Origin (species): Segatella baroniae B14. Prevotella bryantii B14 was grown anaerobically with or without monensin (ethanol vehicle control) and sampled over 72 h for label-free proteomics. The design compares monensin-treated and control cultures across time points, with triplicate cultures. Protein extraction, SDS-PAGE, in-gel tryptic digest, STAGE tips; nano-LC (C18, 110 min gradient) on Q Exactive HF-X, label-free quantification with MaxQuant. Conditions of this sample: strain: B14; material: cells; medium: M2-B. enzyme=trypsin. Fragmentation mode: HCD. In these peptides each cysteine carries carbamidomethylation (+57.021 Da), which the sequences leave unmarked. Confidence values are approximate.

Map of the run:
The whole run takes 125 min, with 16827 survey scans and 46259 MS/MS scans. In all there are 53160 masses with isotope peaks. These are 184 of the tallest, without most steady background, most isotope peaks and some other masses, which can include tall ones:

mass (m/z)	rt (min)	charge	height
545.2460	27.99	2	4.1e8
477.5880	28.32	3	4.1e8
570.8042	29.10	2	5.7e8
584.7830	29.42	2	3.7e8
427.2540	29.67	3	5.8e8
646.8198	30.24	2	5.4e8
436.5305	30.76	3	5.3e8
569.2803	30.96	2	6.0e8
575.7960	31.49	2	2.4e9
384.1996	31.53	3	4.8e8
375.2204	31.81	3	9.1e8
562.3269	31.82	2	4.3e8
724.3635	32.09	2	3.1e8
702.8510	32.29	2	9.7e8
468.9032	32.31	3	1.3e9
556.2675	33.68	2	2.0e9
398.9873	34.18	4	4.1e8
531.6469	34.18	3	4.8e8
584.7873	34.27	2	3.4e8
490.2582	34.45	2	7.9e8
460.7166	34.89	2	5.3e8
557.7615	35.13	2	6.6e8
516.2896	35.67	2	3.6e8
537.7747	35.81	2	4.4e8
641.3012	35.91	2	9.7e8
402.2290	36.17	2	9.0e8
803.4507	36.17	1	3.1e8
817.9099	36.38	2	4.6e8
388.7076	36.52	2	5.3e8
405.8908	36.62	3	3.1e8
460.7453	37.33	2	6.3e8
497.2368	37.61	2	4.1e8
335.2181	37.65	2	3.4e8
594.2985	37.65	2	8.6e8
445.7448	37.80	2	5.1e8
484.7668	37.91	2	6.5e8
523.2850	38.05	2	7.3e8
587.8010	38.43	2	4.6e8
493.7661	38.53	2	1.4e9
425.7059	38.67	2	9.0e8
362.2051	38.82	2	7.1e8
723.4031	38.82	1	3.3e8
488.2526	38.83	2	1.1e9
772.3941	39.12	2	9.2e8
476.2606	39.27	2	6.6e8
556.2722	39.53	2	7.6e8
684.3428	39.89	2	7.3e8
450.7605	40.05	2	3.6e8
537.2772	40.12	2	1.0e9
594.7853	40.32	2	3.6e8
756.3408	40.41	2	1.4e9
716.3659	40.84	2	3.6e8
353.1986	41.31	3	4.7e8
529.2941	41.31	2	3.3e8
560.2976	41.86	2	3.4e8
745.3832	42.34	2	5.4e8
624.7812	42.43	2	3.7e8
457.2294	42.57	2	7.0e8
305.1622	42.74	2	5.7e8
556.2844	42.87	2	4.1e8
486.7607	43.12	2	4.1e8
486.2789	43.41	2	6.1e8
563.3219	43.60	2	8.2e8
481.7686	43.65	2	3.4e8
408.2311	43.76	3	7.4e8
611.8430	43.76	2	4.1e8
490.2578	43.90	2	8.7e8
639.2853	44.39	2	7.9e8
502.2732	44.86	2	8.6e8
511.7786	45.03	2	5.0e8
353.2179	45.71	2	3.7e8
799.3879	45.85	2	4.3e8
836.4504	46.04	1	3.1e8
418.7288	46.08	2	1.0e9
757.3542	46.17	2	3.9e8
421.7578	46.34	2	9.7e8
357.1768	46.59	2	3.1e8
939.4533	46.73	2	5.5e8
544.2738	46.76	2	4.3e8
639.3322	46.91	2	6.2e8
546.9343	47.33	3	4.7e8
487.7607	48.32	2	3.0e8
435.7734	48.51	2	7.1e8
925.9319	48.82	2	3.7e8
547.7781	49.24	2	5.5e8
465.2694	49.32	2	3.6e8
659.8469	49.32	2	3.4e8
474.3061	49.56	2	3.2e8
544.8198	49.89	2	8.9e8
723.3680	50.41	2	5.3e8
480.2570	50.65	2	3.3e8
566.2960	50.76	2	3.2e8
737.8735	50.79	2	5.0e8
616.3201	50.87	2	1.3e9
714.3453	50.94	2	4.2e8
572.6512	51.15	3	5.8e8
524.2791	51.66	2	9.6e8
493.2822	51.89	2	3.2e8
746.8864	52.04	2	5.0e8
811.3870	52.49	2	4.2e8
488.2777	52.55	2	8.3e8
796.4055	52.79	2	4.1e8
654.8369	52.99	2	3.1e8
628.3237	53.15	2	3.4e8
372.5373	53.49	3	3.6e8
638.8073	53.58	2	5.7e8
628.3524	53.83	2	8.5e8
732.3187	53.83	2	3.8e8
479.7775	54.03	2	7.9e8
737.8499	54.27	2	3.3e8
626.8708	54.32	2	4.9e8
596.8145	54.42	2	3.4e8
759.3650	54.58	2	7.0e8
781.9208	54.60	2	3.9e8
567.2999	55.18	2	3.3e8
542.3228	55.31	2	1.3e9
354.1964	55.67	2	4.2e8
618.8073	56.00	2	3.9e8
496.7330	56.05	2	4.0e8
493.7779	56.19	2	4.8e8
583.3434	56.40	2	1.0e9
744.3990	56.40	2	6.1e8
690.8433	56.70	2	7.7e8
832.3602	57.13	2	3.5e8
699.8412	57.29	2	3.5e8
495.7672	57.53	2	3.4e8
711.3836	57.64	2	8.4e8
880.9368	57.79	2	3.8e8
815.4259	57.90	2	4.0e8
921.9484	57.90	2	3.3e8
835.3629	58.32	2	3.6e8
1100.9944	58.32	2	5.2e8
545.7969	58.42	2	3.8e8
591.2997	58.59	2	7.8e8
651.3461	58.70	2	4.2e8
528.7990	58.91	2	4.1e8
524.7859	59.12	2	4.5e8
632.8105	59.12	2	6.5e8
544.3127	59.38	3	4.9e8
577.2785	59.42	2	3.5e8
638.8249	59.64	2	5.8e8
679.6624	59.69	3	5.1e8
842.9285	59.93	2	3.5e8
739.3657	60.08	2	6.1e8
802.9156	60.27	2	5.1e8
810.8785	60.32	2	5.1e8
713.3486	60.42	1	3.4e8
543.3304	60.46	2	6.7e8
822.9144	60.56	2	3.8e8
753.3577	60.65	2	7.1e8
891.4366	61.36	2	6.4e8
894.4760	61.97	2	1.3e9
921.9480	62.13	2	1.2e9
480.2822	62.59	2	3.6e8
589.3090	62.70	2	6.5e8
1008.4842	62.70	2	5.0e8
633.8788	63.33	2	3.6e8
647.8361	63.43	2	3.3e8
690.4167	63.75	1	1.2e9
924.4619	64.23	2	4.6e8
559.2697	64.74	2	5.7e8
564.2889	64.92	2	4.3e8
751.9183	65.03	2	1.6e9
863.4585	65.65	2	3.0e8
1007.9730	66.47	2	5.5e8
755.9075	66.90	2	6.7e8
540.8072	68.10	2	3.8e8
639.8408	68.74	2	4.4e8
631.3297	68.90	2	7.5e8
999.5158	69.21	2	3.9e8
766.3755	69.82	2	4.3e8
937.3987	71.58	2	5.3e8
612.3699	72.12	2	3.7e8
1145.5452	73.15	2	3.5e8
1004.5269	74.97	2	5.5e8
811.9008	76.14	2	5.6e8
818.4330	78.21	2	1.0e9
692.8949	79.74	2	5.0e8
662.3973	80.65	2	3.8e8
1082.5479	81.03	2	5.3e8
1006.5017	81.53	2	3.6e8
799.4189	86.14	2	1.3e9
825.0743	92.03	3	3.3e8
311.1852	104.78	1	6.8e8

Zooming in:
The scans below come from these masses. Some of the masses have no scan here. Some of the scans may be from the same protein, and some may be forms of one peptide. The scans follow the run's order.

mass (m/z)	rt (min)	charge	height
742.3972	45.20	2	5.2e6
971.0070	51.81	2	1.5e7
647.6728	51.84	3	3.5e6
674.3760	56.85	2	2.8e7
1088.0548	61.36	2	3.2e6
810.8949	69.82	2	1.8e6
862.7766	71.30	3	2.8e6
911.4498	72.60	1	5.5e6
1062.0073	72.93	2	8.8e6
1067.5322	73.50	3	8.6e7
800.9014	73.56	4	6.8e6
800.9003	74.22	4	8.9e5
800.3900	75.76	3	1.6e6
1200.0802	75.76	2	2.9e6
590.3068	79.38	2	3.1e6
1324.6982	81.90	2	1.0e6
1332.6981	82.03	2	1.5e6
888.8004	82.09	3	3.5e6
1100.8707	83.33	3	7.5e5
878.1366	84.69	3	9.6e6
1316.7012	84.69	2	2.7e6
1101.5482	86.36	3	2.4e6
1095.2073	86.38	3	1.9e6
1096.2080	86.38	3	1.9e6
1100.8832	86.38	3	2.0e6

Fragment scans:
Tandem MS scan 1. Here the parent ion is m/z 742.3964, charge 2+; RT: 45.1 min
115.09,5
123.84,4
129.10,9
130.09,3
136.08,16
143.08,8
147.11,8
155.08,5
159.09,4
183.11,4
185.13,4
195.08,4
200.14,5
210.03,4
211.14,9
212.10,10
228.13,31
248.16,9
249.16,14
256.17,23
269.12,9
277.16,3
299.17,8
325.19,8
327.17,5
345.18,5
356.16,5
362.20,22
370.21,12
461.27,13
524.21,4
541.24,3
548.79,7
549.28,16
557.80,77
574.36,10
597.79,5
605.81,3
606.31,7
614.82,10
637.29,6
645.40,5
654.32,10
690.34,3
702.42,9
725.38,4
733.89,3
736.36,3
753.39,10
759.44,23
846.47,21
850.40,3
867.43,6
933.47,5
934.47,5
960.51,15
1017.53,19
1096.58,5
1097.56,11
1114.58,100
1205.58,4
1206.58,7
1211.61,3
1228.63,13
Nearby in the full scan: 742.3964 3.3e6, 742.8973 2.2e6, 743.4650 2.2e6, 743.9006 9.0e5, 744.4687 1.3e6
Assignments:
115.09,a2+
129.10,y1-H2O+
130.09,y1-NH3+
143.08,b2+
147.11,y1+
155.08,PG internal
185.13,AI internal
200.14,IN-CO internal
212.10,NP internal
228.13,IN internal
248.16,y2+
256.17,b3+
269.12,NPG internal
299.17,AIN internal
325.19,INP internal
345.18,y3-NH3+
356.16,PGNS internal
362.20,y3+
370.21,b4+
461.27,y4+
548.79,y12-H2O++
549.28,y12-NH3++
557.80,y12++
574.36,y5+
605.81,y13-H2O++
606.31,y13-NH3++
614.82,y13++
645.40,y6+
702.42,y7+
759.44,y8+
846.47,y9+
960.51,y10+
1017.53,y11+
1096.58,y12-H2O+
1097.56,y12-NH3+
1114.58,y12+
1211.61,y13-NH3+
1228.63,y13+
Peptide call: AAINPGNSGGALVNTK (confident)

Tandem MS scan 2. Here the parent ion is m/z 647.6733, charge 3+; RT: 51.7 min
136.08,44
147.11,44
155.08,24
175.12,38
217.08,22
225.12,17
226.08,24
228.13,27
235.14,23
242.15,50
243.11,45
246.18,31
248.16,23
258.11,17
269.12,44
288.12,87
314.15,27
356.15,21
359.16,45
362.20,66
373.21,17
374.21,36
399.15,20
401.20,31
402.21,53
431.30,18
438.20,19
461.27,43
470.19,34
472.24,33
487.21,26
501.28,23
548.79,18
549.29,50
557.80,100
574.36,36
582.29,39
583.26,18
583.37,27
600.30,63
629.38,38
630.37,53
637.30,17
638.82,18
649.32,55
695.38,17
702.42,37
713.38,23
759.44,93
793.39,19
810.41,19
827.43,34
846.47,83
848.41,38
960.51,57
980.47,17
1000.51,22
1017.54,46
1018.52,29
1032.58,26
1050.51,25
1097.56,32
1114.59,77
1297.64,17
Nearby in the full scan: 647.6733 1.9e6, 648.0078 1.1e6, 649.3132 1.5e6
Relative to scan 1, the neutral mass is about 457.22 Da heavier. The peaks in common include scan 1's y5+, y7+, y8+, y9+, y10+, y11+, y12+ and y12++. Shifted by that mass: scan 1's b2+ to 600.30 (b6+ here), b3+ to 713.38 (b7+ here), b4+ to 827.43 (b8+ here).
Assignments:
147.11,y1+
155.08,PG internal
217.08,TD internal
225.12,b2-NH3+
228.13,IN internal
242.15,b2+
248.16,y2+
258.11,DAA internal
269.12,NPG internal
288.12,TDA internal
359.16,TDAA internal
362.20,y3+
461.27,y4+
548.79,y12-H2O++
549.29,y12-NH3++
557.80,y12++
574.36,y5+
582.29,b6-H2O+
600.30,b6+
695.38,b7-H2O+
702.42,y7+
713.38,b7+
759.44,y8+
810.41,b8-NH3+
827.43,b8+
846.47,y9+
960.51,y10+
1000.51,y11-NH3+
1017.54,y11+
1097.56,y12-NH3+
1114.59,y12+
Peptide call: IQTDAAINPGNSGGALVNTK (confident)

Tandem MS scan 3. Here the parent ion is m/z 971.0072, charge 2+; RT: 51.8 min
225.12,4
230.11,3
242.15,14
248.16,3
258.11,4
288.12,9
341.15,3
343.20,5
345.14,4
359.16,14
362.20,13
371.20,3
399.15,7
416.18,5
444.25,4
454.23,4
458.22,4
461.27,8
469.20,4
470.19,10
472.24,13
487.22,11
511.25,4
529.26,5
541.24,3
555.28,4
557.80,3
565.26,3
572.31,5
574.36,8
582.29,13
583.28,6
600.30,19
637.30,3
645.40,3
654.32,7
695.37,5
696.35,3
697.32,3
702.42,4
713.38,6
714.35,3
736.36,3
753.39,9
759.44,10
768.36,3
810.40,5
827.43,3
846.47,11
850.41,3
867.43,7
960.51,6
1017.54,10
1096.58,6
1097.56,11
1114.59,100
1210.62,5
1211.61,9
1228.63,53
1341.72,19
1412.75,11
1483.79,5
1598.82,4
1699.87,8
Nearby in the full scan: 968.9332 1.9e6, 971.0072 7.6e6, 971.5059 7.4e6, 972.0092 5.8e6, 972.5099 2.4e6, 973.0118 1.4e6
Same neutral mass as scan 2, in a different charge state and at about the same time. Recurring here: scan 2's y5+, y7+, y8+, y9+, y10+, y11+, y12+ and y12++.
Assignments:
225.12,b2-NH3+
230.11,QT internal
242.15,b2+
248.16,y2+
258.11,DAA internal
288.12,TDA internal
343.20,b3+
345.14,QTD internal
359.16,TDAA internal
362.20,y3+
416.18,QTDA internal
444.25,y4-NH3+
458.22,b4+
461.27,y4+
511.25,b5-H2O+
529.26,b5+
557.80,y12++
572.31,a6+
574.36,y5+
582.29,b6-H2O+
583.28,b6-NH3+
600.30,b6+
645.40,y6+
695.37,b7-H2O+
702.42,y7+
713.38,b7+
759.44,y8+
810.40,b8-NH3+
827.43,b8+
846.47,y9+
960.51,y10+
1017.54,y11+
1096.58,y12-H2O+
1097.56,y12-NH3+
1114.59,y12+
1210.62,y13-H2O+
1211.61,y13-NH3+
1228.63,y13+
1341.72,y14+
1412.75,y15+
1483.79,y16+
1598.82,y17+
1699.87,y18+
Peptide call: IQTDAAINPGNSGGALVNTK (confident)

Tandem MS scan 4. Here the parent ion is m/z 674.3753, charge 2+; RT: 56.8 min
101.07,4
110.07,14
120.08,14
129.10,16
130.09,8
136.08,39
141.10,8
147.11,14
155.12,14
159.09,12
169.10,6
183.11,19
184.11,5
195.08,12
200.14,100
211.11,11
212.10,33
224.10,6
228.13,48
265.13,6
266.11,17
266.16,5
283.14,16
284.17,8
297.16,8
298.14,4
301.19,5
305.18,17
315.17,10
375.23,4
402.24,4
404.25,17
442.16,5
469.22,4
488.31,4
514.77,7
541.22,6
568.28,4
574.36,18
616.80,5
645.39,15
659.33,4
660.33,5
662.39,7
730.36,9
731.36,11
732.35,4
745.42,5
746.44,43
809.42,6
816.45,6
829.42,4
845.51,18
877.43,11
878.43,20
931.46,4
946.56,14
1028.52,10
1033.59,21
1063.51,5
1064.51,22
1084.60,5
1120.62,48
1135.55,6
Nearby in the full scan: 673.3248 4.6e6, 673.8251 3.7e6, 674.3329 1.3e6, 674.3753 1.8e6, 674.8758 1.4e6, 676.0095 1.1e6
Assignments:
129.10,y1-H2O+
130.09,y1-NH3+
147.11,y1+
200.14,a2+
211.11,b2-NH3+
228.13,b2+
297.16,b3-H2O+
298.14,b3-NH3+
305.18,y3+
315.17,b3+
404.25,y4+
574.36,y6+
645.39,y7+
746.44,y8+
845.51,y9+
946.56,y10+
1033.59,y11+
1120.62,y12+
Peptide call: NLSSTVTAGIVSAK (confident)

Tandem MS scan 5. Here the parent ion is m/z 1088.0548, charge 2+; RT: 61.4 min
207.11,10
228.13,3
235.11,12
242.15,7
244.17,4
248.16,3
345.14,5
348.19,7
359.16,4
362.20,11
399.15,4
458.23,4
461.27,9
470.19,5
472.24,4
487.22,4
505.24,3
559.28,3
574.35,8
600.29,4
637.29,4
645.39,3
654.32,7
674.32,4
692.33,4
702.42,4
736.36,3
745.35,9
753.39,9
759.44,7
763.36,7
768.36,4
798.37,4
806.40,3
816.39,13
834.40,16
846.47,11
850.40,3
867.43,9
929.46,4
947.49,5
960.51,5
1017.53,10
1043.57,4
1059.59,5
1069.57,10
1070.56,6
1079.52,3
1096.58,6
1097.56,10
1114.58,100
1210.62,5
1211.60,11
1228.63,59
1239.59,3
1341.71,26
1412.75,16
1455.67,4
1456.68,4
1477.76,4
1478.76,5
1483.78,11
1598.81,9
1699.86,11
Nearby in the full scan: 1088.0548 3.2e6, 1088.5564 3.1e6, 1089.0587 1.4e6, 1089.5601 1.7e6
Against scan 3, the neutral mass is about 234.10 Da heavier. Shared peaks include that scan's y11+, y12+, y13+, y14+, y15+, y16+, y17+ and y18+. Moved by the same mass: scan 3's b4+ to 692.33 (b6+ here), b5+ to 763.36 (b7+ here), b6+ to 834.40 (b8+ here), b7+ to 947.49 (b9+ here).
Assignments:
207.11,a2+
228.13,IN internal
235.11,b2+
242.15,IQ internal
248.16,y2+
348.19,b3+
359.16,TDAA internal
362.20,y3+
458.23,IQTD internal
461.27,y4+
559.28,b5-H2O+
574.35,y5+
645.39,y6+
674.32,b6-H2O+
692.33,b6+
702.42,y7+
745.35,b7-H2O+
759.44,y8+
763.36,b7+
816.39,b8-H2O+
834.40,b8+
846.47,y9+
929.46,b9-H2O+
947.49,b9+
960.51,y10+
1017.53,y11+
1096.58,y12-H2O+
1097.56,y12-NH3+
1114.58,y12+
1210.62,y13-H2O+
1211.60,y13-NH3+
1228.63,y13+
1341.71,y14+
1412.75,y15+
1455.67,b15-H2O+
1456.68,b15-H2O+ 13C
1483.78,y16+
1598.81,y17+
1699.86,y18+
Peptide call: SFIQTDAAINPGNSGGALVNTK (confident)

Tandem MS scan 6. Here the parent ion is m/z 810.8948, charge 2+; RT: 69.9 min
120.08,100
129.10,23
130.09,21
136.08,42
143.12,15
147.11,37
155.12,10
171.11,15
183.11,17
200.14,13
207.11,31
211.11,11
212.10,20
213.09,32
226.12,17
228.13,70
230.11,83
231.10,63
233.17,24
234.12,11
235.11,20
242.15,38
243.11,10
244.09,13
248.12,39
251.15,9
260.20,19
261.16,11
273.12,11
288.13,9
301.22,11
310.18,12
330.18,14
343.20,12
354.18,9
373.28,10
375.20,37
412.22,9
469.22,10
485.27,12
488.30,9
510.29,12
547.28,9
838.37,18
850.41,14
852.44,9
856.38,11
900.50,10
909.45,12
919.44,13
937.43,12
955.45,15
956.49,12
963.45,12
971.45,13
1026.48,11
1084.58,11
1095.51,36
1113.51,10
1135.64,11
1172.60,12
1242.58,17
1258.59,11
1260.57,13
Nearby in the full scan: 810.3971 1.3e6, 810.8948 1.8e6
Assignments:
120.08,imm(F)
143.12,a2+
171.11,b2+
230.11,y2-H2O+
231.10,y2-NH3+
243.11,GQG internal
248.12,y2+
273.12,SGQ internal
343.20,y3-H2O+
838.37,b10-H2O+
852.44,y8+
856.38,b10+
937.43,b11-H2O+
955.45,b11+
1026.48,b12+
1095.51,b13-H2O+
1113.51,b13+
1242.58,b14-H2O+
1260.57,b14+
Peptide call: GLSGQGDGPSVASFIQT (confident)

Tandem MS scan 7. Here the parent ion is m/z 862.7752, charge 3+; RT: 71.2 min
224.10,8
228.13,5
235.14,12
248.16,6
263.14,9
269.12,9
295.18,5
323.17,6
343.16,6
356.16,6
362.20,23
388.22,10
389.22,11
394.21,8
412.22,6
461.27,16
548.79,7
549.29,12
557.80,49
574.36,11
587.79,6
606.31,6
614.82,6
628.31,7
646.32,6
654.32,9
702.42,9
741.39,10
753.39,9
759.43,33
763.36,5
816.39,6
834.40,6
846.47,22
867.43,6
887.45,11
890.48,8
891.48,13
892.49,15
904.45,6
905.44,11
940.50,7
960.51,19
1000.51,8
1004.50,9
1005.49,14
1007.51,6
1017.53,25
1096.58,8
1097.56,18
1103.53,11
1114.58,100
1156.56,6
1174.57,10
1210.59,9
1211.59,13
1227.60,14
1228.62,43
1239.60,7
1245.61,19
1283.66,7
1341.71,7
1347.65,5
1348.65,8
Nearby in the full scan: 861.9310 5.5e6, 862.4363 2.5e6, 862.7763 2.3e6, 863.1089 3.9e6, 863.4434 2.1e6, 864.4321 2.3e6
Against scan 5, the neutral mass is about 411.21 Da heavier. Shared peaks include that scan's y7+, y8+, y9+, y10+, y11+, y12+, y13+ and y14+. Shifted by that mass: that scan's b2+ to 646.32 (b7+ here), b6+ to 1103.53 (b11+ here), b7+ to 1174.57 (b12+ here), b8+ to 1245.61 (b13+ here).
Assignments:
224.10,b3-H2O+
228.13,IN internal
248.16,y2+
269.12,NPG internal
323.17,b4-H2O+
356.16,PGNS internal
362.20,y3+
394.21,b5-H2O+
412.22,b5+
461.27,y4+
548.79,y12-H2O++
549.29,y12-NH3++
557.80,y12++
574.36,y5+
606.31,y13-NH3++
614.82,y13++
628.31,b7-H2O+
646.32,b7+
702.42,y7+
741.39,b8-H2O+
759.43,y8+
846.47,y9+
887.45,b9+
960.51,y10+
1000.51,y11-NH3+
1017.53,y11+
1096.58,y12-H2O+
1097.56,y12-NH3+
1103.53,b11+
1114.58,y12+
1156.56,b12-H2O+
1174.57,b12+
1211.59,y13-NH3+
1227.60,b13-H2O+
1228.62,y13+
1245.61,b13+
1341.71,y14+
Peptide call: GPSVASFIQTDAAINPGNSGGALVNTK (confident)

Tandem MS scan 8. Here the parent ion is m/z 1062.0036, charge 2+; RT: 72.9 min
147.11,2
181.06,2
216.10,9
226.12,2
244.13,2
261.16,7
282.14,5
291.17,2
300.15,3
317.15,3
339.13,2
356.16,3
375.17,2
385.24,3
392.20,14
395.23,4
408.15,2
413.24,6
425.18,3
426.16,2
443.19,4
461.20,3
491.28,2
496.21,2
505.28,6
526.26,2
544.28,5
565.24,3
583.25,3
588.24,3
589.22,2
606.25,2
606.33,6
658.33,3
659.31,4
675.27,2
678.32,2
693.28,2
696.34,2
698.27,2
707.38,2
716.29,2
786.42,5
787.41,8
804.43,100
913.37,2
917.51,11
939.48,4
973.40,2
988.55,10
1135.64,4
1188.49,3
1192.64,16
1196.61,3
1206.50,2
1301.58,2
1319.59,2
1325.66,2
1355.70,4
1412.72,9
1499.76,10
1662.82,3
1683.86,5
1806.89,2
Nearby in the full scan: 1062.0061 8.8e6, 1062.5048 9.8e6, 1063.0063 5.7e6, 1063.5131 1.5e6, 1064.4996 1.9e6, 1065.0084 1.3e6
Assignments:
147.11,y1+
216.10,b2+
244.13,y2-NH3+
261.16,y2+
282.14,PTT-H2O internal
300.15,PTT internal
317.15,b3+
356.16,b4-H2O+
375.17,y3-NH3+
392.20,y3+
413.24,IPTT internal
443.19,b5-H2O+
461.20,b5+
505.28,y4+
544.28,PTTIM internal
606.25,b6-H2O+
606.33,y5+
693.28,b7-H2O+
707.38,y6+
786.42,y7-H2O+
787.41,y7-NH3+
804.43,y7+
913.37,b9-H2O+
917.51,y8+
988.55,y9+
1188.49,b12-H2O+
1192.64,y11+
1206.50,b12+
1301.58,b13-H2O+
1319.59,b13+
1355.70,y12+
1412.72,y13+
1499.76,y14+
1662.82,y15+
Peptide call: SQTGSYSGYGFAIPTTIMNK (confident)

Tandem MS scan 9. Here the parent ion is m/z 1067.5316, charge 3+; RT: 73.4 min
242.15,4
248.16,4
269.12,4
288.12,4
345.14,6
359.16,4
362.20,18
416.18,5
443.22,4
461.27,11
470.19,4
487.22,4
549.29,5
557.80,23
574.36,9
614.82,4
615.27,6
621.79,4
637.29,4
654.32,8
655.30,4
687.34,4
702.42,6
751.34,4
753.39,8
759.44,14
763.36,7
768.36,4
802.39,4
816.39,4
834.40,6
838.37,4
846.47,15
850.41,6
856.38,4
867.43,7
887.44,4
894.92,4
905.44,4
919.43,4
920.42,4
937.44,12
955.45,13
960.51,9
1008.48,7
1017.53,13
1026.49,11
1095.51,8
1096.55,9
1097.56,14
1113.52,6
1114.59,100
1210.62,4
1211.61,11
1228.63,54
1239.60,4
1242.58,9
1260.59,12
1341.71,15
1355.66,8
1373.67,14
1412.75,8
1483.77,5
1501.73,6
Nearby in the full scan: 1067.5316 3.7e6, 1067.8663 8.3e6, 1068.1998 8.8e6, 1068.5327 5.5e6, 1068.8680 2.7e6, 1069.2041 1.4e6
Compared with scan 7, this peptide measures about 614.27 Da heavier. The peaks in common include that scan's y9+, y10+, y11+, y12+, y12++, y13+, y13++ and y14+. Shifted by that mass: scan 7's b5+ to 1026.49 (b12+ here), b7+ to 1260.59 (b14+ here), b9+ to 1501.73 (b16+ here).
Assignments:
242.15,IQ internal
248.16,y2+
269.12,NPG internal
288.12,TDA internal
345.14,QTD internal
359.16,TDAA internal
362.20,y3+
416.18,QTDA internal
443.22,b5+
461.27,y4+
549.29,y12-NH3++
557.80,y12++
574.36,y5+
614.82,y13++
615.27,b7+
702.42,y7+
751.34,b9-H2O+
759.44,y8+
838.37,b10-H2O+
846.47,y9+
856.38,b10+
937.44,b11-H2O+
955.45,b11+
960.51,y10+
1008.48,b12-H2O+
1017.53,y11+
1026.49,b12+
1095.51,b13-H2O+
1097.56,y12-NH3+
1113.52,b13+
1114.59,y12+
1210.62,y13-H2O+
1211.61,y13-NH3+
1228.63,y13+
1242.58,b14-H2O+
1260.59,b14+
1341.71,y14+
1355.66,b15-H2O+
1373.67,b15+
1412.75,y15+
1501.73,b16+
Peptide call: GLSGQGDGPSVASFIQTDAAINPGNSGGALVNTK (confident)

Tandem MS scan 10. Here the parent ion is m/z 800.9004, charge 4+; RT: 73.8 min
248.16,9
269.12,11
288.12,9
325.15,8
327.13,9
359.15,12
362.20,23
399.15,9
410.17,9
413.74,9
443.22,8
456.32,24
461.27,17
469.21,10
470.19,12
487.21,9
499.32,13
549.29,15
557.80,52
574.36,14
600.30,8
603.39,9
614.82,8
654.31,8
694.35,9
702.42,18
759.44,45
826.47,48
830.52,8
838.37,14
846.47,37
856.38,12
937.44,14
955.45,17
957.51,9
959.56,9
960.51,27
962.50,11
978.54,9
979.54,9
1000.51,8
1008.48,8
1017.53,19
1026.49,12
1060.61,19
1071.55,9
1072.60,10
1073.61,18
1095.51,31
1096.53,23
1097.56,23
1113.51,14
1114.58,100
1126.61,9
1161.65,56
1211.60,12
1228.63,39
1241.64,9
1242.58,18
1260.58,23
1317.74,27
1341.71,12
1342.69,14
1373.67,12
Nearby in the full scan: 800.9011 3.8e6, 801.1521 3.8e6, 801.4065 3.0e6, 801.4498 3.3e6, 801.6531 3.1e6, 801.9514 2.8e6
The same neutral mass as scan 9, in a different charge state and at about the same time. Shared peaks include that scan's y9+, y10+, y11+, y12+, y12++, y13+, y13++ and y14+.
Assignments:
248.16,y2+
269.12,NPG internal
288.12,TDA internal
327.13,GDGP internal
359.15,TDAA internal
362.20,y3+
443.22,b5+
461.27,y4+
549.29,y12-NH3++
557.80,y12++
574.36,y5+
614.82,y13++
702.42,y7+
759.44,y8+
838.37,b10-H2O+
846.47,y9+
856.38,b10+
937.44,b11-H2O+
955.45,b11+
960.51,y10+
962.50,y20-NH3++
1000.51,y11-NH3+
1008.48,b12-H2O+
1017.53,y11+
1026.49,b12+
1095.51,b13-H2O+
1097.56,y12-NH3+
1113.51,b13+
1114.58,y12+
1211.60,y13-NH3+
1228.63,y13+
1242.58,b14-H2O+
1260.58,b14+
1341.71,y14+
1373.67,b15+
Peptide call: GLSGQGDGPSVASFIQTDAAINPGNSGGALVNTK (confident)
Likely co-fragmented peptide: GNIGVTTENIFPVIK (2+, m/z 801.44): y4+ 456.32, y5+ 603.39, y8+ 959.56, y9+ 1060.61, y10+ 1161.65, y12+ 1317.74

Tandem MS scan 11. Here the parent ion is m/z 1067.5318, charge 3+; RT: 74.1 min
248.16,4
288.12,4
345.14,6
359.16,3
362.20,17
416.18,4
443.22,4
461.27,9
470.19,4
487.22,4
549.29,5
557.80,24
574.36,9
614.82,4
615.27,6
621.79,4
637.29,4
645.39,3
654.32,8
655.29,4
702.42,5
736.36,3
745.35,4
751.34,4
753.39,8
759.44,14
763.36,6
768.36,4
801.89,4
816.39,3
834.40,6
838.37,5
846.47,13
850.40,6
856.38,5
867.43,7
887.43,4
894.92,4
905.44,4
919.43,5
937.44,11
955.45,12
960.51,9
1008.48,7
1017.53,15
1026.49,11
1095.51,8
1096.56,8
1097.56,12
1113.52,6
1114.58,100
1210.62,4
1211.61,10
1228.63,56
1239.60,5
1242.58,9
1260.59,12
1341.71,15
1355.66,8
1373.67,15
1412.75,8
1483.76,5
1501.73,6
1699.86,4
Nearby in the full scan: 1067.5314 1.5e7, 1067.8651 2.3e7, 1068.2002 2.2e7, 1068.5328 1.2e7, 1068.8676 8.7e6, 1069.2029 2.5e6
The same precursor as scan 9. Shared peaks include that scan's y10+, y11+, y12+, y12++, y13+, y13++, y14+ and y15+.
Assignments:
248.16,y2+
288.12,TDA internal
345.14,QTD internal
359.16,TDAA internal
362.20,y3+
416.18,QTDA internal
443.22,b5+
461.27,y4+
549.29,y12-NH3++
557.80,y12++
574.36,y5+
614.82,y13++
615.27,b7+
645.39,y6+
702.42,y7+
751.34,b9-H2O+
759.44,y8+
838.37,b10-H2O+
846.47,y9+
856.38,b10+
937.44,b11-H2O+
955.45,b11+
960.51,y10+
1008.48,b12-H2O+
1017.53,y11+
1026.49,b12+
1095.51,b13-H2O+
1097.56,y12-NH3+
1113.52,b13+
1114.58,y12+
1210.62,y13-H2O+
1211.61,y13-NH3+
1228.63,y13+
1242.58,b14-H2O+
1260.59,b14+
1341.71,y14+
1355.66,b15-H2O+
1373.67,b15+
1412.75,y15+
1501.73,b16+
1699.86,y18+
Peptide call: GLSGQGDGPSVASFIQTDAAINPGNSGGALVNTK (confident)

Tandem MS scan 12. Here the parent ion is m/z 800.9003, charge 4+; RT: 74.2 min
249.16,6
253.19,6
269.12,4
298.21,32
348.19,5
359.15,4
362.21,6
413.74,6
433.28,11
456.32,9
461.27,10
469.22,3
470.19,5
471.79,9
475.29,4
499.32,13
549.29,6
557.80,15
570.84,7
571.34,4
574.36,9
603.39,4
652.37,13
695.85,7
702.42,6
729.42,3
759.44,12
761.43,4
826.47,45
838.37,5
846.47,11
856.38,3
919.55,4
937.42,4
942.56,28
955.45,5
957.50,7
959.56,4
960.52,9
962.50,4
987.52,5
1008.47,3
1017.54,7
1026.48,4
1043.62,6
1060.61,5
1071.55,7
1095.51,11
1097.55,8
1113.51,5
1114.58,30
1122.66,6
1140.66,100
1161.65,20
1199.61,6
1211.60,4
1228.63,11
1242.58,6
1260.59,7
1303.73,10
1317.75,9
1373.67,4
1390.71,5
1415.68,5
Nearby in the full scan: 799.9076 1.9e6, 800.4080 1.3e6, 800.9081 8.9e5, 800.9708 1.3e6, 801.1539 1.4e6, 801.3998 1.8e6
Same precursor as scan 10 and at about the same time. The peaks in common include that scan's y7+, y8+, y9+, y10+, y11+, y12+, y12++ and y13+.
Assignments:
269.12,NPG internal
348.19,SFI internal
362.21,y3+
461.27,y4+
549.29,y12-NH3++
557.80,y12++
574.36,y5+
702.42,y7+
759.44,y8+
838.37,b10-H2O+
846.47,y9+
856.38,b10+
955.45,b11+
960.52,y10+
962.50,y20-NH3++
1008.47,b12-H2O+
1017.54,y11+
1026.48,b12+
1095.51,b13-H2O+
1097.55,y12-NH3+
1113.51,b13+
1114.58,y12+
1211.60,y13-NH3+
1228.63,y13+
1242.58,b14-H2O+
1260.59,b14+
1373.67,b15+
Peptide call: GLSGQGDGPSVASFIQTDAAINPGNSGGALVNTK (fairly confident)
Likely co-fragmented peptide: LALYPTPATVVGTIGK (2+, m/z 800.97): b3+ 298.21, y5+ 475.29, y10+ 942.56, y11+ 1043.62, y12+ 1140.66, y13+ 1303.73

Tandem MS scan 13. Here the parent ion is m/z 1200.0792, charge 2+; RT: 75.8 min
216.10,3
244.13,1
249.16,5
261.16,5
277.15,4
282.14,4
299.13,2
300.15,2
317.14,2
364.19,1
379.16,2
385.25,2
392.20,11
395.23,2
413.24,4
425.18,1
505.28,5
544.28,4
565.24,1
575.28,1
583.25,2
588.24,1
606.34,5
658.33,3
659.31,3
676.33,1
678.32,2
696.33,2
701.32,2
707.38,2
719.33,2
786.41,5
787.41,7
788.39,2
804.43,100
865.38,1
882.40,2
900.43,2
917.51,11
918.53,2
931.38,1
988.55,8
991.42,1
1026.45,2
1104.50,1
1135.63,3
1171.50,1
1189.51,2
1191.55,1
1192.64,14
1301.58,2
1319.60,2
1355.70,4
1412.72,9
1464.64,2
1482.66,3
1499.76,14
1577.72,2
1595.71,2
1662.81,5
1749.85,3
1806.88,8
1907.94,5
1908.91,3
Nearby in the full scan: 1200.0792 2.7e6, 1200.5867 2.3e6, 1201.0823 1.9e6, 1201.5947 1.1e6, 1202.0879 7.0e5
Relative to scan 8, the neutral mass is about 276.15 Da heavier. Shared peaks include that scan's y7+, y8+, y9+, y11+, y12+, y13+, y14+ and y15+. Shifted by that mass: that scan's b12+ to 1482.66 (b14+ here).
Assignments:
216.10,SQ internal
244.13,y2-NH3+
249.16,a2+
261.16,y2+
277.15,b2+
282.14,PTT-H2O internal
299.13,SQT-H2O internal
300.15,PTT internal
317.14,SQT internal
364.19,b3+
379.16,YSQ internal
392.20,y3+
413.24,IPTT internal
425.18,GYGF internal
505.28,y4+
544.28,PTTIM internal
575.28,b5-H2O+
707.38,y6+
719.33,b7-H2O+
786.41,y7-H2O+
787.41,y7-NH3+
804.43,y7+
882.40,b8-H2O+
917.51,y8+
988.55,y9+
1026.45,b10-H2O+
1135.63,y10+
1189.51,b11-H2O+
1192.64,y11+
1355.70,y12+
1412.72,y13+
1464.64,b14-H2O+
1482.66,b14+
1499.76,y14+
1577.72,b15-H2O+
1662.81,y15+
1749.85,y16+
1806.88,y17+
1907.94,y18+
Peptide call: LYSQTGSYSGYGFAIPTTIMNK (confident)

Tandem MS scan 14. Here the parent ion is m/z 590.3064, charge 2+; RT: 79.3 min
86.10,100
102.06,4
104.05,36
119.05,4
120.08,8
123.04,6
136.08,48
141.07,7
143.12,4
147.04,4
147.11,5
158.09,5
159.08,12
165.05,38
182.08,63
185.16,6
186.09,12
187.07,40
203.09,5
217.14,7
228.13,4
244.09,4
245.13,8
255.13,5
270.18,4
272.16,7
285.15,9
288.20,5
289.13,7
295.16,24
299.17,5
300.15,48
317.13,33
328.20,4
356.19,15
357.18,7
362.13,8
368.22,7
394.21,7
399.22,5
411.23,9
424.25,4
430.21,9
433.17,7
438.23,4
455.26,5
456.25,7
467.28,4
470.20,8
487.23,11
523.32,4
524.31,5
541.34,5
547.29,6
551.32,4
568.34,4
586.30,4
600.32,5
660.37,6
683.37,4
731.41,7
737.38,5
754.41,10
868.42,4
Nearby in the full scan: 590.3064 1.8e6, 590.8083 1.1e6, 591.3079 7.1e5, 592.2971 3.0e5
Assignments:
86.10,imm(L/I)
102.06,imm(E)
104.05,imm(M)
136.08,imm(Y)
158.09,NA-CO internal
159.08,a2+
182.08,y1+
186.09,NA internal
187.07,b2+
203.09,AM internal
217.14,ML-CO internal
228.13,IN internal
245.13,ML internal
270.18,LVG internal
272.16,a3+
285.15,GIN internal
295.16,y2+
299.17,INA internal
300.15,b3+
317.13,NAM internal
356.19,GINA internal
399.22,b4+
430.21,INAM internal
438.23,b5-H2O+
456.25,b5+
551.32,b6-H2O+
683.37,b7+
737.38,b8-NH3+
754.41,b8+
868.42,b9-NH3+
Peptide call: GELVGINAMLY (confident)

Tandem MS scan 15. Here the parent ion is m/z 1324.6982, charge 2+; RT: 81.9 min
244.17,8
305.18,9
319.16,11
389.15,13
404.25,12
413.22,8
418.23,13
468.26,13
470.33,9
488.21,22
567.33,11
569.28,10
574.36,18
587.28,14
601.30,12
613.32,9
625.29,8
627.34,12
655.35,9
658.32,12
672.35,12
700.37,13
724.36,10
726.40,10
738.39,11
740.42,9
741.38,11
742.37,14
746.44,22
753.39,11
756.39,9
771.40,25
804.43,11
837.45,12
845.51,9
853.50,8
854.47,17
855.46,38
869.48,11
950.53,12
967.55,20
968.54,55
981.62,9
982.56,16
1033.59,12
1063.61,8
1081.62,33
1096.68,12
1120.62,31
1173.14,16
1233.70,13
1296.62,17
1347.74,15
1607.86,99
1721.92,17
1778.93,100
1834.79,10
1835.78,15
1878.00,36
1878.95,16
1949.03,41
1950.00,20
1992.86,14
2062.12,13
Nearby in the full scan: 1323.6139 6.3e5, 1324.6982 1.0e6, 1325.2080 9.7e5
Compared with scan 4, this peptide measures about 1300.65 Da heavier. The peaks in common include scan 4's y3+, y4+, y6+, y8+, y9+, y11+ and y12+.
Assignments:
305.18,y3+
389.15,GEW(ox) internal
404.25,y4+
488.21,b4+
569.28,b5-H2O+
574.36,y6+
587.28,b5+
700.37,b6+
746.44,y8+
753.39,b7-H2O+
771.40,b7+
804.43,y16++
845.51,y9+
1033.59,y11+
1120.62,y12+
1173.14,y23-H2O++
1233.70,y13+
1347.74,y14+
1607.86,y16+
1721.92,y17+
1778.93,y18+
1878.00,y19+
1949.03,y20+
2062.12,y21+
Peptide call: VGEW(ox)VIAVGNPYNLSSTVTAGIVSAK (leaning)

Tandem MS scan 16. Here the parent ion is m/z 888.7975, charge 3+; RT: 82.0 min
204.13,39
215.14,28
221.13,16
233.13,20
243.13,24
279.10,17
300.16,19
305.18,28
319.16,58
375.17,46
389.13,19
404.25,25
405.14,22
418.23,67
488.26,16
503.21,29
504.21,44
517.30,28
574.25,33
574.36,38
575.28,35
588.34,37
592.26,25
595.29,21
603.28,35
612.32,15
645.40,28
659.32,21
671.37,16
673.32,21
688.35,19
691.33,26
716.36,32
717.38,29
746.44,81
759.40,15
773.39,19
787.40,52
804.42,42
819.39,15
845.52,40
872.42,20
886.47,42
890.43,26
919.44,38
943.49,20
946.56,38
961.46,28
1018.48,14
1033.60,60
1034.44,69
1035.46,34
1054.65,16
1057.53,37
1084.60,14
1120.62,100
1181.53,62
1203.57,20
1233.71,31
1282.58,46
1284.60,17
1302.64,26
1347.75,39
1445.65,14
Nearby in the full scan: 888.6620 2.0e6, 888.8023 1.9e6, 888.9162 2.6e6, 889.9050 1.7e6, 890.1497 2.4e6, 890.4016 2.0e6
Relative to scan 4, this peptide measures about 1316.63 Da heavier. Shared peaks include scan 4's y3+, y4+, y6+, y8+, y10+, y11+ and y12+.
Assignments:
305.18,y3+
375.17,NPY internal
404.25,y4+
405.14,GEW(diox) internal
504.21,b4+
517.30,y11++
574.36,y6+
603.28,b5+
716.36,b6+
746.44,y8+
759.40,a7+
787.40,b7+
886.47,b8+
943.49,b9+
946.56,y10+
1033.60,y11+
1057.53,b10+
1120.62,y12+
1233.71,y13+
1347.75,y14+
Peptide call: VGEW(diox)VIAVGNPYNLSSTVTAGIVSAK (fairly confident)

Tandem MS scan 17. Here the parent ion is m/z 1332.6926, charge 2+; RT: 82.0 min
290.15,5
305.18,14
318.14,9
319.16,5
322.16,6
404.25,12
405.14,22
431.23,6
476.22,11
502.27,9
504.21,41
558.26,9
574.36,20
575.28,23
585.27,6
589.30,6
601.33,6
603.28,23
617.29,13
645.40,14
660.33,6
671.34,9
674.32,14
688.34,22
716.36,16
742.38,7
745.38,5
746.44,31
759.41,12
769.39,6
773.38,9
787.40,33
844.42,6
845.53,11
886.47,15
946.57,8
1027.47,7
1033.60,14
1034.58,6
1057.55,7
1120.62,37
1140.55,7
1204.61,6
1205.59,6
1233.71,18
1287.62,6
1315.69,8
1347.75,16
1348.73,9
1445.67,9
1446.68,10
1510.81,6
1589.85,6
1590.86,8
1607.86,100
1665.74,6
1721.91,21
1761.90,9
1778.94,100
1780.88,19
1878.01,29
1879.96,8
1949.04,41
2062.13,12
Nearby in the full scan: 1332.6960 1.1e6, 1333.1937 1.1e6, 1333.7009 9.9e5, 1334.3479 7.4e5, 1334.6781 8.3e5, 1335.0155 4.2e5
Same neutral mass as scan 16, in a different charge state and at about the same time. Shared peaks include scan 16's y4+, y6+, y8+, y10+, y11+, y12+, y13+ and y14+.
Assignments:
290.15,W(diox)V-CO internal
305.18,y3+
318.14,W(diox)V internal
404.25,y4+
405.14,GEW(diox) internal
431.23,W(diox)VI internal
476.22,a4+
502.27,W(diox)VIA internal
504.21,b4+
574.36,y6+
575.28,a5+
585.27,b5-H2O+
603.28,b5+
645.40,y7+
716.36,b6+
746.44,y8+
759.41,a7+
769.39,b7-H2O+
787.40,b7+
886.47,b8+
946.57,y10+
1033.60,y11+
1057.55,b10+
1120.62,y12+
1233.71,y13+
1347.75,y14+
1510.81,y15+
1589.85,y16-H2O+
1590.86,y16-NH3+
1607.86,y16+
1721.91,y17+
1761.90,y18-NH3+
1778.94,y18+
1878.01,y19+
1949.04,y20+
2062.13,y21+
Peptide call: VGEW(diox)VIAVGNPYNLSSTVTAGIVSAK (fairly confident)

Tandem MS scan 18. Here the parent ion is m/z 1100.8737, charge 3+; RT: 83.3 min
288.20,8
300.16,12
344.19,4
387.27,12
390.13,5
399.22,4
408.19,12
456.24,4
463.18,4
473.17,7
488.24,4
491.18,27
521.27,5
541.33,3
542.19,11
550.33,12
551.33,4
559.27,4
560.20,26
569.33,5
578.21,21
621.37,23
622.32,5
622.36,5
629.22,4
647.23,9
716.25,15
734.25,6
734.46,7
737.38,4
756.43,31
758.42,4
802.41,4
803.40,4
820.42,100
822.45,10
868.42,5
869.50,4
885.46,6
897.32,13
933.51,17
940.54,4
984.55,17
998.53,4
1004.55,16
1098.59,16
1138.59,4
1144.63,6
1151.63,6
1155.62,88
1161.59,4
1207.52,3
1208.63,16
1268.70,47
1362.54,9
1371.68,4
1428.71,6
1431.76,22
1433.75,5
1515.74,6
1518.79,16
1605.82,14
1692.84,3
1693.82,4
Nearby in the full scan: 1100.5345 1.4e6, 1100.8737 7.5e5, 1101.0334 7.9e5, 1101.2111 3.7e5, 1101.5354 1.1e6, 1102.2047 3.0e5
Assignments:
300.16,b3+
344.19,y3-CH4SO+
399.22,b4+
408.19,y3+
456.24,b5+
521.27,y4+
541.33,a6+
551.33,b6-H2O+
569.33,b6+
622.32,y5+
737.38,b8-NH3+
756.43,y7-CH4SO+
802.41,y7-H2O+
803.40,y7-NH3+
820.42,y7+
868.42,b9-NH3+
885.46,b9+
933.51,y8+
998.53,b10+
1004.55,y9+
1144.63,y11-CH4SO+
1151.63,y10+
1161.59,b11+
1208.63,y11+
1371.68,y12+
1428.71,y13+
1515.74,y14+
Peptide call: GELVGINAMLYSQTGSYSGYGFAIPTTIM(ox)NK at M+1 (confident)

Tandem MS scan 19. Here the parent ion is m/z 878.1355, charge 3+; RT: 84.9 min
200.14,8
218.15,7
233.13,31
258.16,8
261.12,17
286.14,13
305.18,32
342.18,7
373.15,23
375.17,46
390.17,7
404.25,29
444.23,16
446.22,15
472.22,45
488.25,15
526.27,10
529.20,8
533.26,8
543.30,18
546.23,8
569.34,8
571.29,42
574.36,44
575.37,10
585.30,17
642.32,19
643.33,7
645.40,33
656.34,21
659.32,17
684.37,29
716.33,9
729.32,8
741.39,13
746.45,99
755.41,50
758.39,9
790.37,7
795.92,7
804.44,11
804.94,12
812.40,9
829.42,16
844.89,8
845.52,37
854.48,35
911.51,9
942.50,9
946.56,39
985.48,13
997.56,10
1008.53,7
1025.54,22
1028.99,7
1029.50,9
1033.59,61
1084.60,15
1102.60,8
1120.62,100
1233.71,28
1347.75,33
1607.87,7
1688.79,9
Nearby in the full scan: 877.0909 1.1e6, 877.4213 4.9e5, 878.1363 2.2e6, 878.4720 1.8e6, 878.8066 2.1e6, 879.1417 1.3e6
Compared with scan 17, this peptide measures about 31.99 Da lighter. Recurring here: scan 17's y7+, y8+, y10+, y11+, y12+, y13+, y14+ and y16+. Moved by the same mass: scan 17's b4+ to 472.22, b5+ to 571.29, b6+ to 684.37, b7+ to 755.41, b8+ to 854.48.
Assignments:
200.14,y2-H2O+
218.15,y2+
233.13,PY-CO internal
261.12,PY internal
286.14,b3+
305.18,y3+
342.18,AVGN internal
373.15,GEW internal
375.17,NPY internal
404.25,y4+
444.23,a4+
472.22,b4+
488.25,PYNL internal
543.30,a5+
571.29,b5+
574.36,y6+
645.40,y7+
684.37,b6+
746.45,y8+
755.41,b7+
795.92,y16-NH3++
804.44,y16++
804.94,y16++ 13C
854.48,b8+
911.51,b9+
946.56,y10+
1008.53,b10-NH3+
1025.54,b10+
1033.59,y11+
1102.60,y12-H2O+
1120.62,y12+
1233.71,y13+
1347.75,y14+
1607.87,y16+
Peptide call: VGEWVIAVGNPYNLSSTVTAGIVSAK (confident)

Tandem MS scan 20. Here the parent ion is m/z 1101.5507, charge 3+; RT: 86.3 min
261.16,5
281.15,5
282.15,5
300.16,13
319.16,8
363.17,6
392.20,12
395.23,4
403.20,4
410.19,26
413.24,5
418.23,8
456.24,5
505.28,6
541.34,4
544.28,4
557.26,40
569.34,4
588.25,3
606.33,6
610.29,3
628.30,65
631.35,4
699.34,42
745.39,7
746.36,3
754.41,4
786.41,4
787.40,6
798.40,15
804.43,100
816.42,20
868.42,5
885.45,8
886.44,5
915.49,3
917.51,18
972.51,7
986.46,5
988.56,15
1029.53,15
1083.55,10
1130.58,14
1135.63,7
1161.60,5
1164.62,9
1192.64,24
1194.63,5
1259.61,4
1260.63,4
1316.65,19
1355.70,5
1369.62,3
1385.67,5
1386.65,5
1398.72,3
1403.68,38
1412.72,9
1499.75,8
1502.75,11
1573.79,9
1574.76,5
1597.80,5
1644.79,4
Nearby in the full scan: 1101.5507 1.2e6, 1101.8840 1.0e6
Assignments:
261.16,y2+
282.15,b3-H2O+
300.16,b3+
392.20,y3+
413.24,IPTT internal
456.24,b5+
505.28,y4+
541.34,a6+
544.28,PTTIM internal
569.34,b6+
606.33,y5+
754.41,b8+
786.41,y7-H2O+
787.40,y7-NH3+
804.43,y7+
917.51,y8+
988.56,y9+
1135.63,y10+
1192.64,y11+
1355.70,y12+
1412.72,y13+
1499.75,y14+
1573.79,b16-CH4SO+
1644.79,y15-H2O+
Peptide call: GELVGINAM(ox)LYSQTGSYSGYGFAIPTTIMNK at M+3 (fairly confident)

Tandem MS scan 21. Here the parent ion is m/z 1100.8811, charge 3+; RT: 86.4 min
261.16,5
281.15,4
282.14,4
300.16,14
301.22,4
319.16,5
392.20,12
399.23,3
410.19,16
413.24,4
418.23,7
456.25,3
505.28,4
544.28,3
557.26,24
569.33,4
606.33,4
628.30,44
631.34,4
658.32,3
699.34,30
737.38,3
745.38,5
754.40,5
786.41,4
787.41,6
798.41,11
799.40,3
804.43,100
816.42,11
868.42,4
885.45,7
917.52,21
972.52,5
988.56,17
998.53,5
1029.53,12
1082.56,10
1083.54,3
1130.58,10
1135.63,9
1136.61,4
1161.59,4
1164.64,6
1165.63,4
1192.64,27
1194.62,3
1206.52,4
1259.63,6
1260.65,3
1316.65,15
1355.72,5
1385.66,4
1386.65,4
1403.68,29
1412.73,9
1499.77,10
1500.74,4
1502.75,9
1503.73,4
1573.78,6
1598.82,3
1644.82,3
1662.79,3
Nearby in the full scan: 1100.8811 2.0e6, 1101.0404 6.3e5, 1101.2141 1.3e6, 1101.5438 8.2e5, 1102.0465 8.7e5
Assignments:
261.16,y2+
282.14,b3-H2O+
300.16,b3+
392.20,y3+
399.23,b4+
413.24,IPTT internal
456.25,b5+
505.28,y4+
544.28,PTTIM internal
569.33,b6+
606.33,y5+
658.32,PTTIMN internal
737.38,b8-NH3+
754.40,b8+
786.41,y7-H2O+
787.41,y7-NH3+
804.43,y7+
917.52,y8+
988.56,y9+
1135.63,y10+
1192.64,y11+
1355.72,y12+
1412.73,y13+
1499.77,y14+
1500.74,y28++
1644.82,y15-H2O+
1662.79,y15+
Peptide call: GELVGINAM(ox)LYSQTGSYSGYGFAIPTTIMNK at M+1 (fairly confident)

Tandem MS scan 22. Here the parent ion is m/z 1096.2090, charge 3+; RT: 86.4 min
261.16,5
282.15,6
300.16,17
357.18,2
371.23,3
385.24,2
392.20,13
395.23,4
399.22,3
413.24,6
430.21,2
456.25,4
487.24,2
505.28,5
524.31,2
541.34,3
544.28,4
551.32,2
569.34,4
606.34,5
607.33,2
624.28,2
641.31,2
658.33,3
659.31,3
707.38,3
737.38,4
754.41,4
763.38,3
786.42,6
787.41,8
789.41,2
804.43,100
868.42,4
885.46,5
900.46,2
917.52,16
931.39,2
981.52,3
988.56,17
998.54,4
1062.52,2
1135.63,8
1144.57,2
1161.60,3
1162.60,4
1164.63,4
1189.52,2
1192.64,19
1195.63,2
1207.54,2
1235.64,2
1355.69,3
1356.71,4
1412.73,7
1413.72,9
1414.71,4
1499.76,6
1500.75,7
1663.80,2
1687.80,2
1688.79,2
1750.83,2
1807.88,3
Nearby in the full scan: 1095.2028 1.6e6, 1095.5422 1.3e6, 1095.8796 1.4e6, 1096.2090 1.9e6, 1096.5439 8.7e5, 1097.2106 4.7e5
Assignments:
261.16,y2+
282.15,b3-H2O+
300.16,b3+
392.20,y3+
399.22,b4+
413.24,IPTT internal
430.21,INAM internal
456.25,b5+
505.28,y4+
541.34,a6+
544.28,PTTIM internal
551.32,b6-H2O+
569.34,b6+
658.33,PTTIMN internal
707.38,y6+
737.38,b8-NH3+
754.41,b8+
786.42,y7-H2O+
787.41,y7-NH3+
804.43,y7+
868.42,b9-NH3+
885.46,b9+
917.52,y8+
981.52,b10-NH3+
988.56,y9+
998.54,b10+
1135.63,y10+
1144.57,b11-NH3+
1161.60,b11+
1162.60,b11+ 13C
1192.64,y11+
1412.73,y13+
1413.72,y13+ 13C
1499.76,y14+
1500.75,y14+ 13C
Peptide call: GELVGINAMLYSQTGSYSGYGFAIPTTIMNK at M+3 (confident)

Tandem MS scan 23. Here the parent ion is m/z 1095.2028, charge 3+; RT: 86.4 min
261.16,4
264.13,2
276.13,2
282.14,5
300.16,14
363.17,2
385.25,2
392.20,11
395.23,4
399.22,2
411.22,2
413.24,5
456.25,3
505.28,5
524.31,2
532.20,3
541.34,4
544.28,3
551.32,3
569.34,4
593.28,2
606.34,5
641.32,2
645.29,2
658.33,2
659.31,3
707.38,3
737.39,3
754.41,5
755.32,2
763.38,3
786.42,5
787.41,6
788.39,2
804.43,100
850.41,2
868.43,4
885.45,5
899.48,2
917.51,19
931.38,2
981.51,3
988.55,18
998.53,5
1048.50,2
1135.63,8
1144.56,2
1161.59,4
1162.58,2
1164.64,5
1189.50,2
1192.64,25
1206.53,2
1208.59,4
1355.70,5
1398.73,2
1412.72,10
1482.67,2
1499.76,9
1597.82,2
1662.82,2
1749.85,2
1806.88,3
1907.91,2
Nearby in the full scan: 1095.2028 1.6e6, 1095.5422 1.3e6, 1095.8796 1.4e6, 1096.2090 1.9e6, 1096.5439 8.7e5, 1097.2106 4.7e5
Against scan 13, this peptide measures about 884.44 Da heavier. The peaks in common include that scan's y11+, y12+, y13+, y14+, y15+, y16+, y17+ and y18+. Moved by the same mass: that scan's b2+ to 1161.59 (b11+ here).
Assignments:
261.16,y2+
276.13,GFA internal
282.14,b3-H2O+
300.16,b3+
392.20,y3+
399.22,b4+
413.24,IPTT internal
456.25,b5+
505.28,y4+
551.32,b6-H2O+
569.34,b6+
606.34,y5+
658.33,PTTIMN internal
707.38,y6+
737.39,b8-NH3+
754.41,b8+
786.42,y7-H2O+
787.41,y7-NH3+
804.43,y7+
868.43,b9-NH3+
885.45,b9+
917.51,y8+
981.51,b10-NH3+
988.55,y9+
998.53,b10+
1135.63,y10+
1144.56,b11-NH3+
1161.59,b11+
1192.64,y11+
1355.70,y12+
1412.72,y13+
1499.76,y14+
1662.82,y15+
1749.85,y16+
1806.88,y17+
1907.91,y18+
Peptide call: GELVGINAMLYSQTGSYSGYGFAIPTTIMNK (confident)

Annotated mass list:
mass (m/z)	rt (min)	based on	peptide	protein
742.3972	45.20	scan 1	AAINPGNSGGALVNTK	htrA
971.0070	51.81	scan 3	IQTDAAINPGNSGGALVNTK	htrA
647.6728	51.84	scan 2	IQTDAAINPGNSGGALVNTK	htrA
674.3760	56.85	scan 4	NLSSTVTAGIVSAK	htrA
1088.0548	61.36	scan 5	SFIQTDAAINPGNSGGALVNTK	htrA
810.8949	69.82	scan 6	GLSGQGDGPSVASFIQT	htrA
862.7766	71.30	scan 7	GPSVASFIQTDAAINPGNSGGALVNTK	htrA
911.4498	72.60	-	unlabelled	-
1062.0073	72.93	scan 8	SQTGSYSGYGFAIPTTIMNK	htrA
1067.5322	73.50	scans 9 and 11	GLSGQGDGPSVASFIQTDAAINPGNSGGALVNTK	htrA
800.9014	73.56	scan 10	GLSGQGDGPSVASFIQTDAAINPGNSGGALVNTK	htrA
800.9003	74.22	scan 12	GLSGQGDGPSVASFIQTDAAINPGNSGGALVNTK	htrA
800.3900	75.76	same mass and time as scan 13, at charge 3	LYSQTGSYSGYGFAIPTTIMNK	htrA
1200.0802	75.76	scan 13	LYSQTGSYSGYGFAIPTTIMNK	htrA
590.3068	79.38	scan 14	GELVGINAMLY	htrA
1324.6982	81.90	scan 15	VGEW(ox)VIAVGNPYNLSSTVTAGIVSAK (uncertain)	htrA, if the peptide is right
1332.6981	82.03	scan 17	VGEW(diox)VIAVGNPYNLSSTVTAGIVSAK	htrA
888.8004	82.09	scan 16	VGEW(diox)VIAVGNPYNLSSTVTAGIVSAK	htrA
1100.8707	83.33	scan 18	GELVGINAMLYSQTGSYSGYGFAIPTTIM(ox)NK at M+1	htrA
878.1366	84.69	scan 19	VGEWVIAVGNPYNLSSTVTAGIVSAK	htrA
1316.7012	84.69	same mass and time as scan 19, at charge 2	VGEWVIAVGNPYNLSSTVTAGIVSAK	htrA
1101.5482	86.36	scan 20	GELVGINAM(ox)LYSQTGSYSGYGFAIPTTIMNK at M+3	htrA
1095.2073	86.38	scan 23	GELVGINAMLYSQTGSYSGYGFAIPTTIMNK	htrA
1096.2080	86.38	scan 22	GELVGINAMLYSQTGSYSGYGFAIPTTIMNK at M+3	htrA
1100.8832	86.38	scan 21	GELVGINAM(ox)LYSQTGSYSGYGFAIPTTIMNK at M+1	htrA

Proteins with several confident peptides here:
- Scans 1, 2, 3, 4, 5, 6, 7, 8, 9, 10, 11, 12, 13, 14, 16, 17, 18, 19, 20, 21, 22 and 23: 12 peptides of Probable periplasmic serine endoprotease DegP-like (htrA, D8DWJ3, Segatella baroniae). These scans cover residues 179-204 and 207-271 of its 492 residues. Scan 15 may belong here too.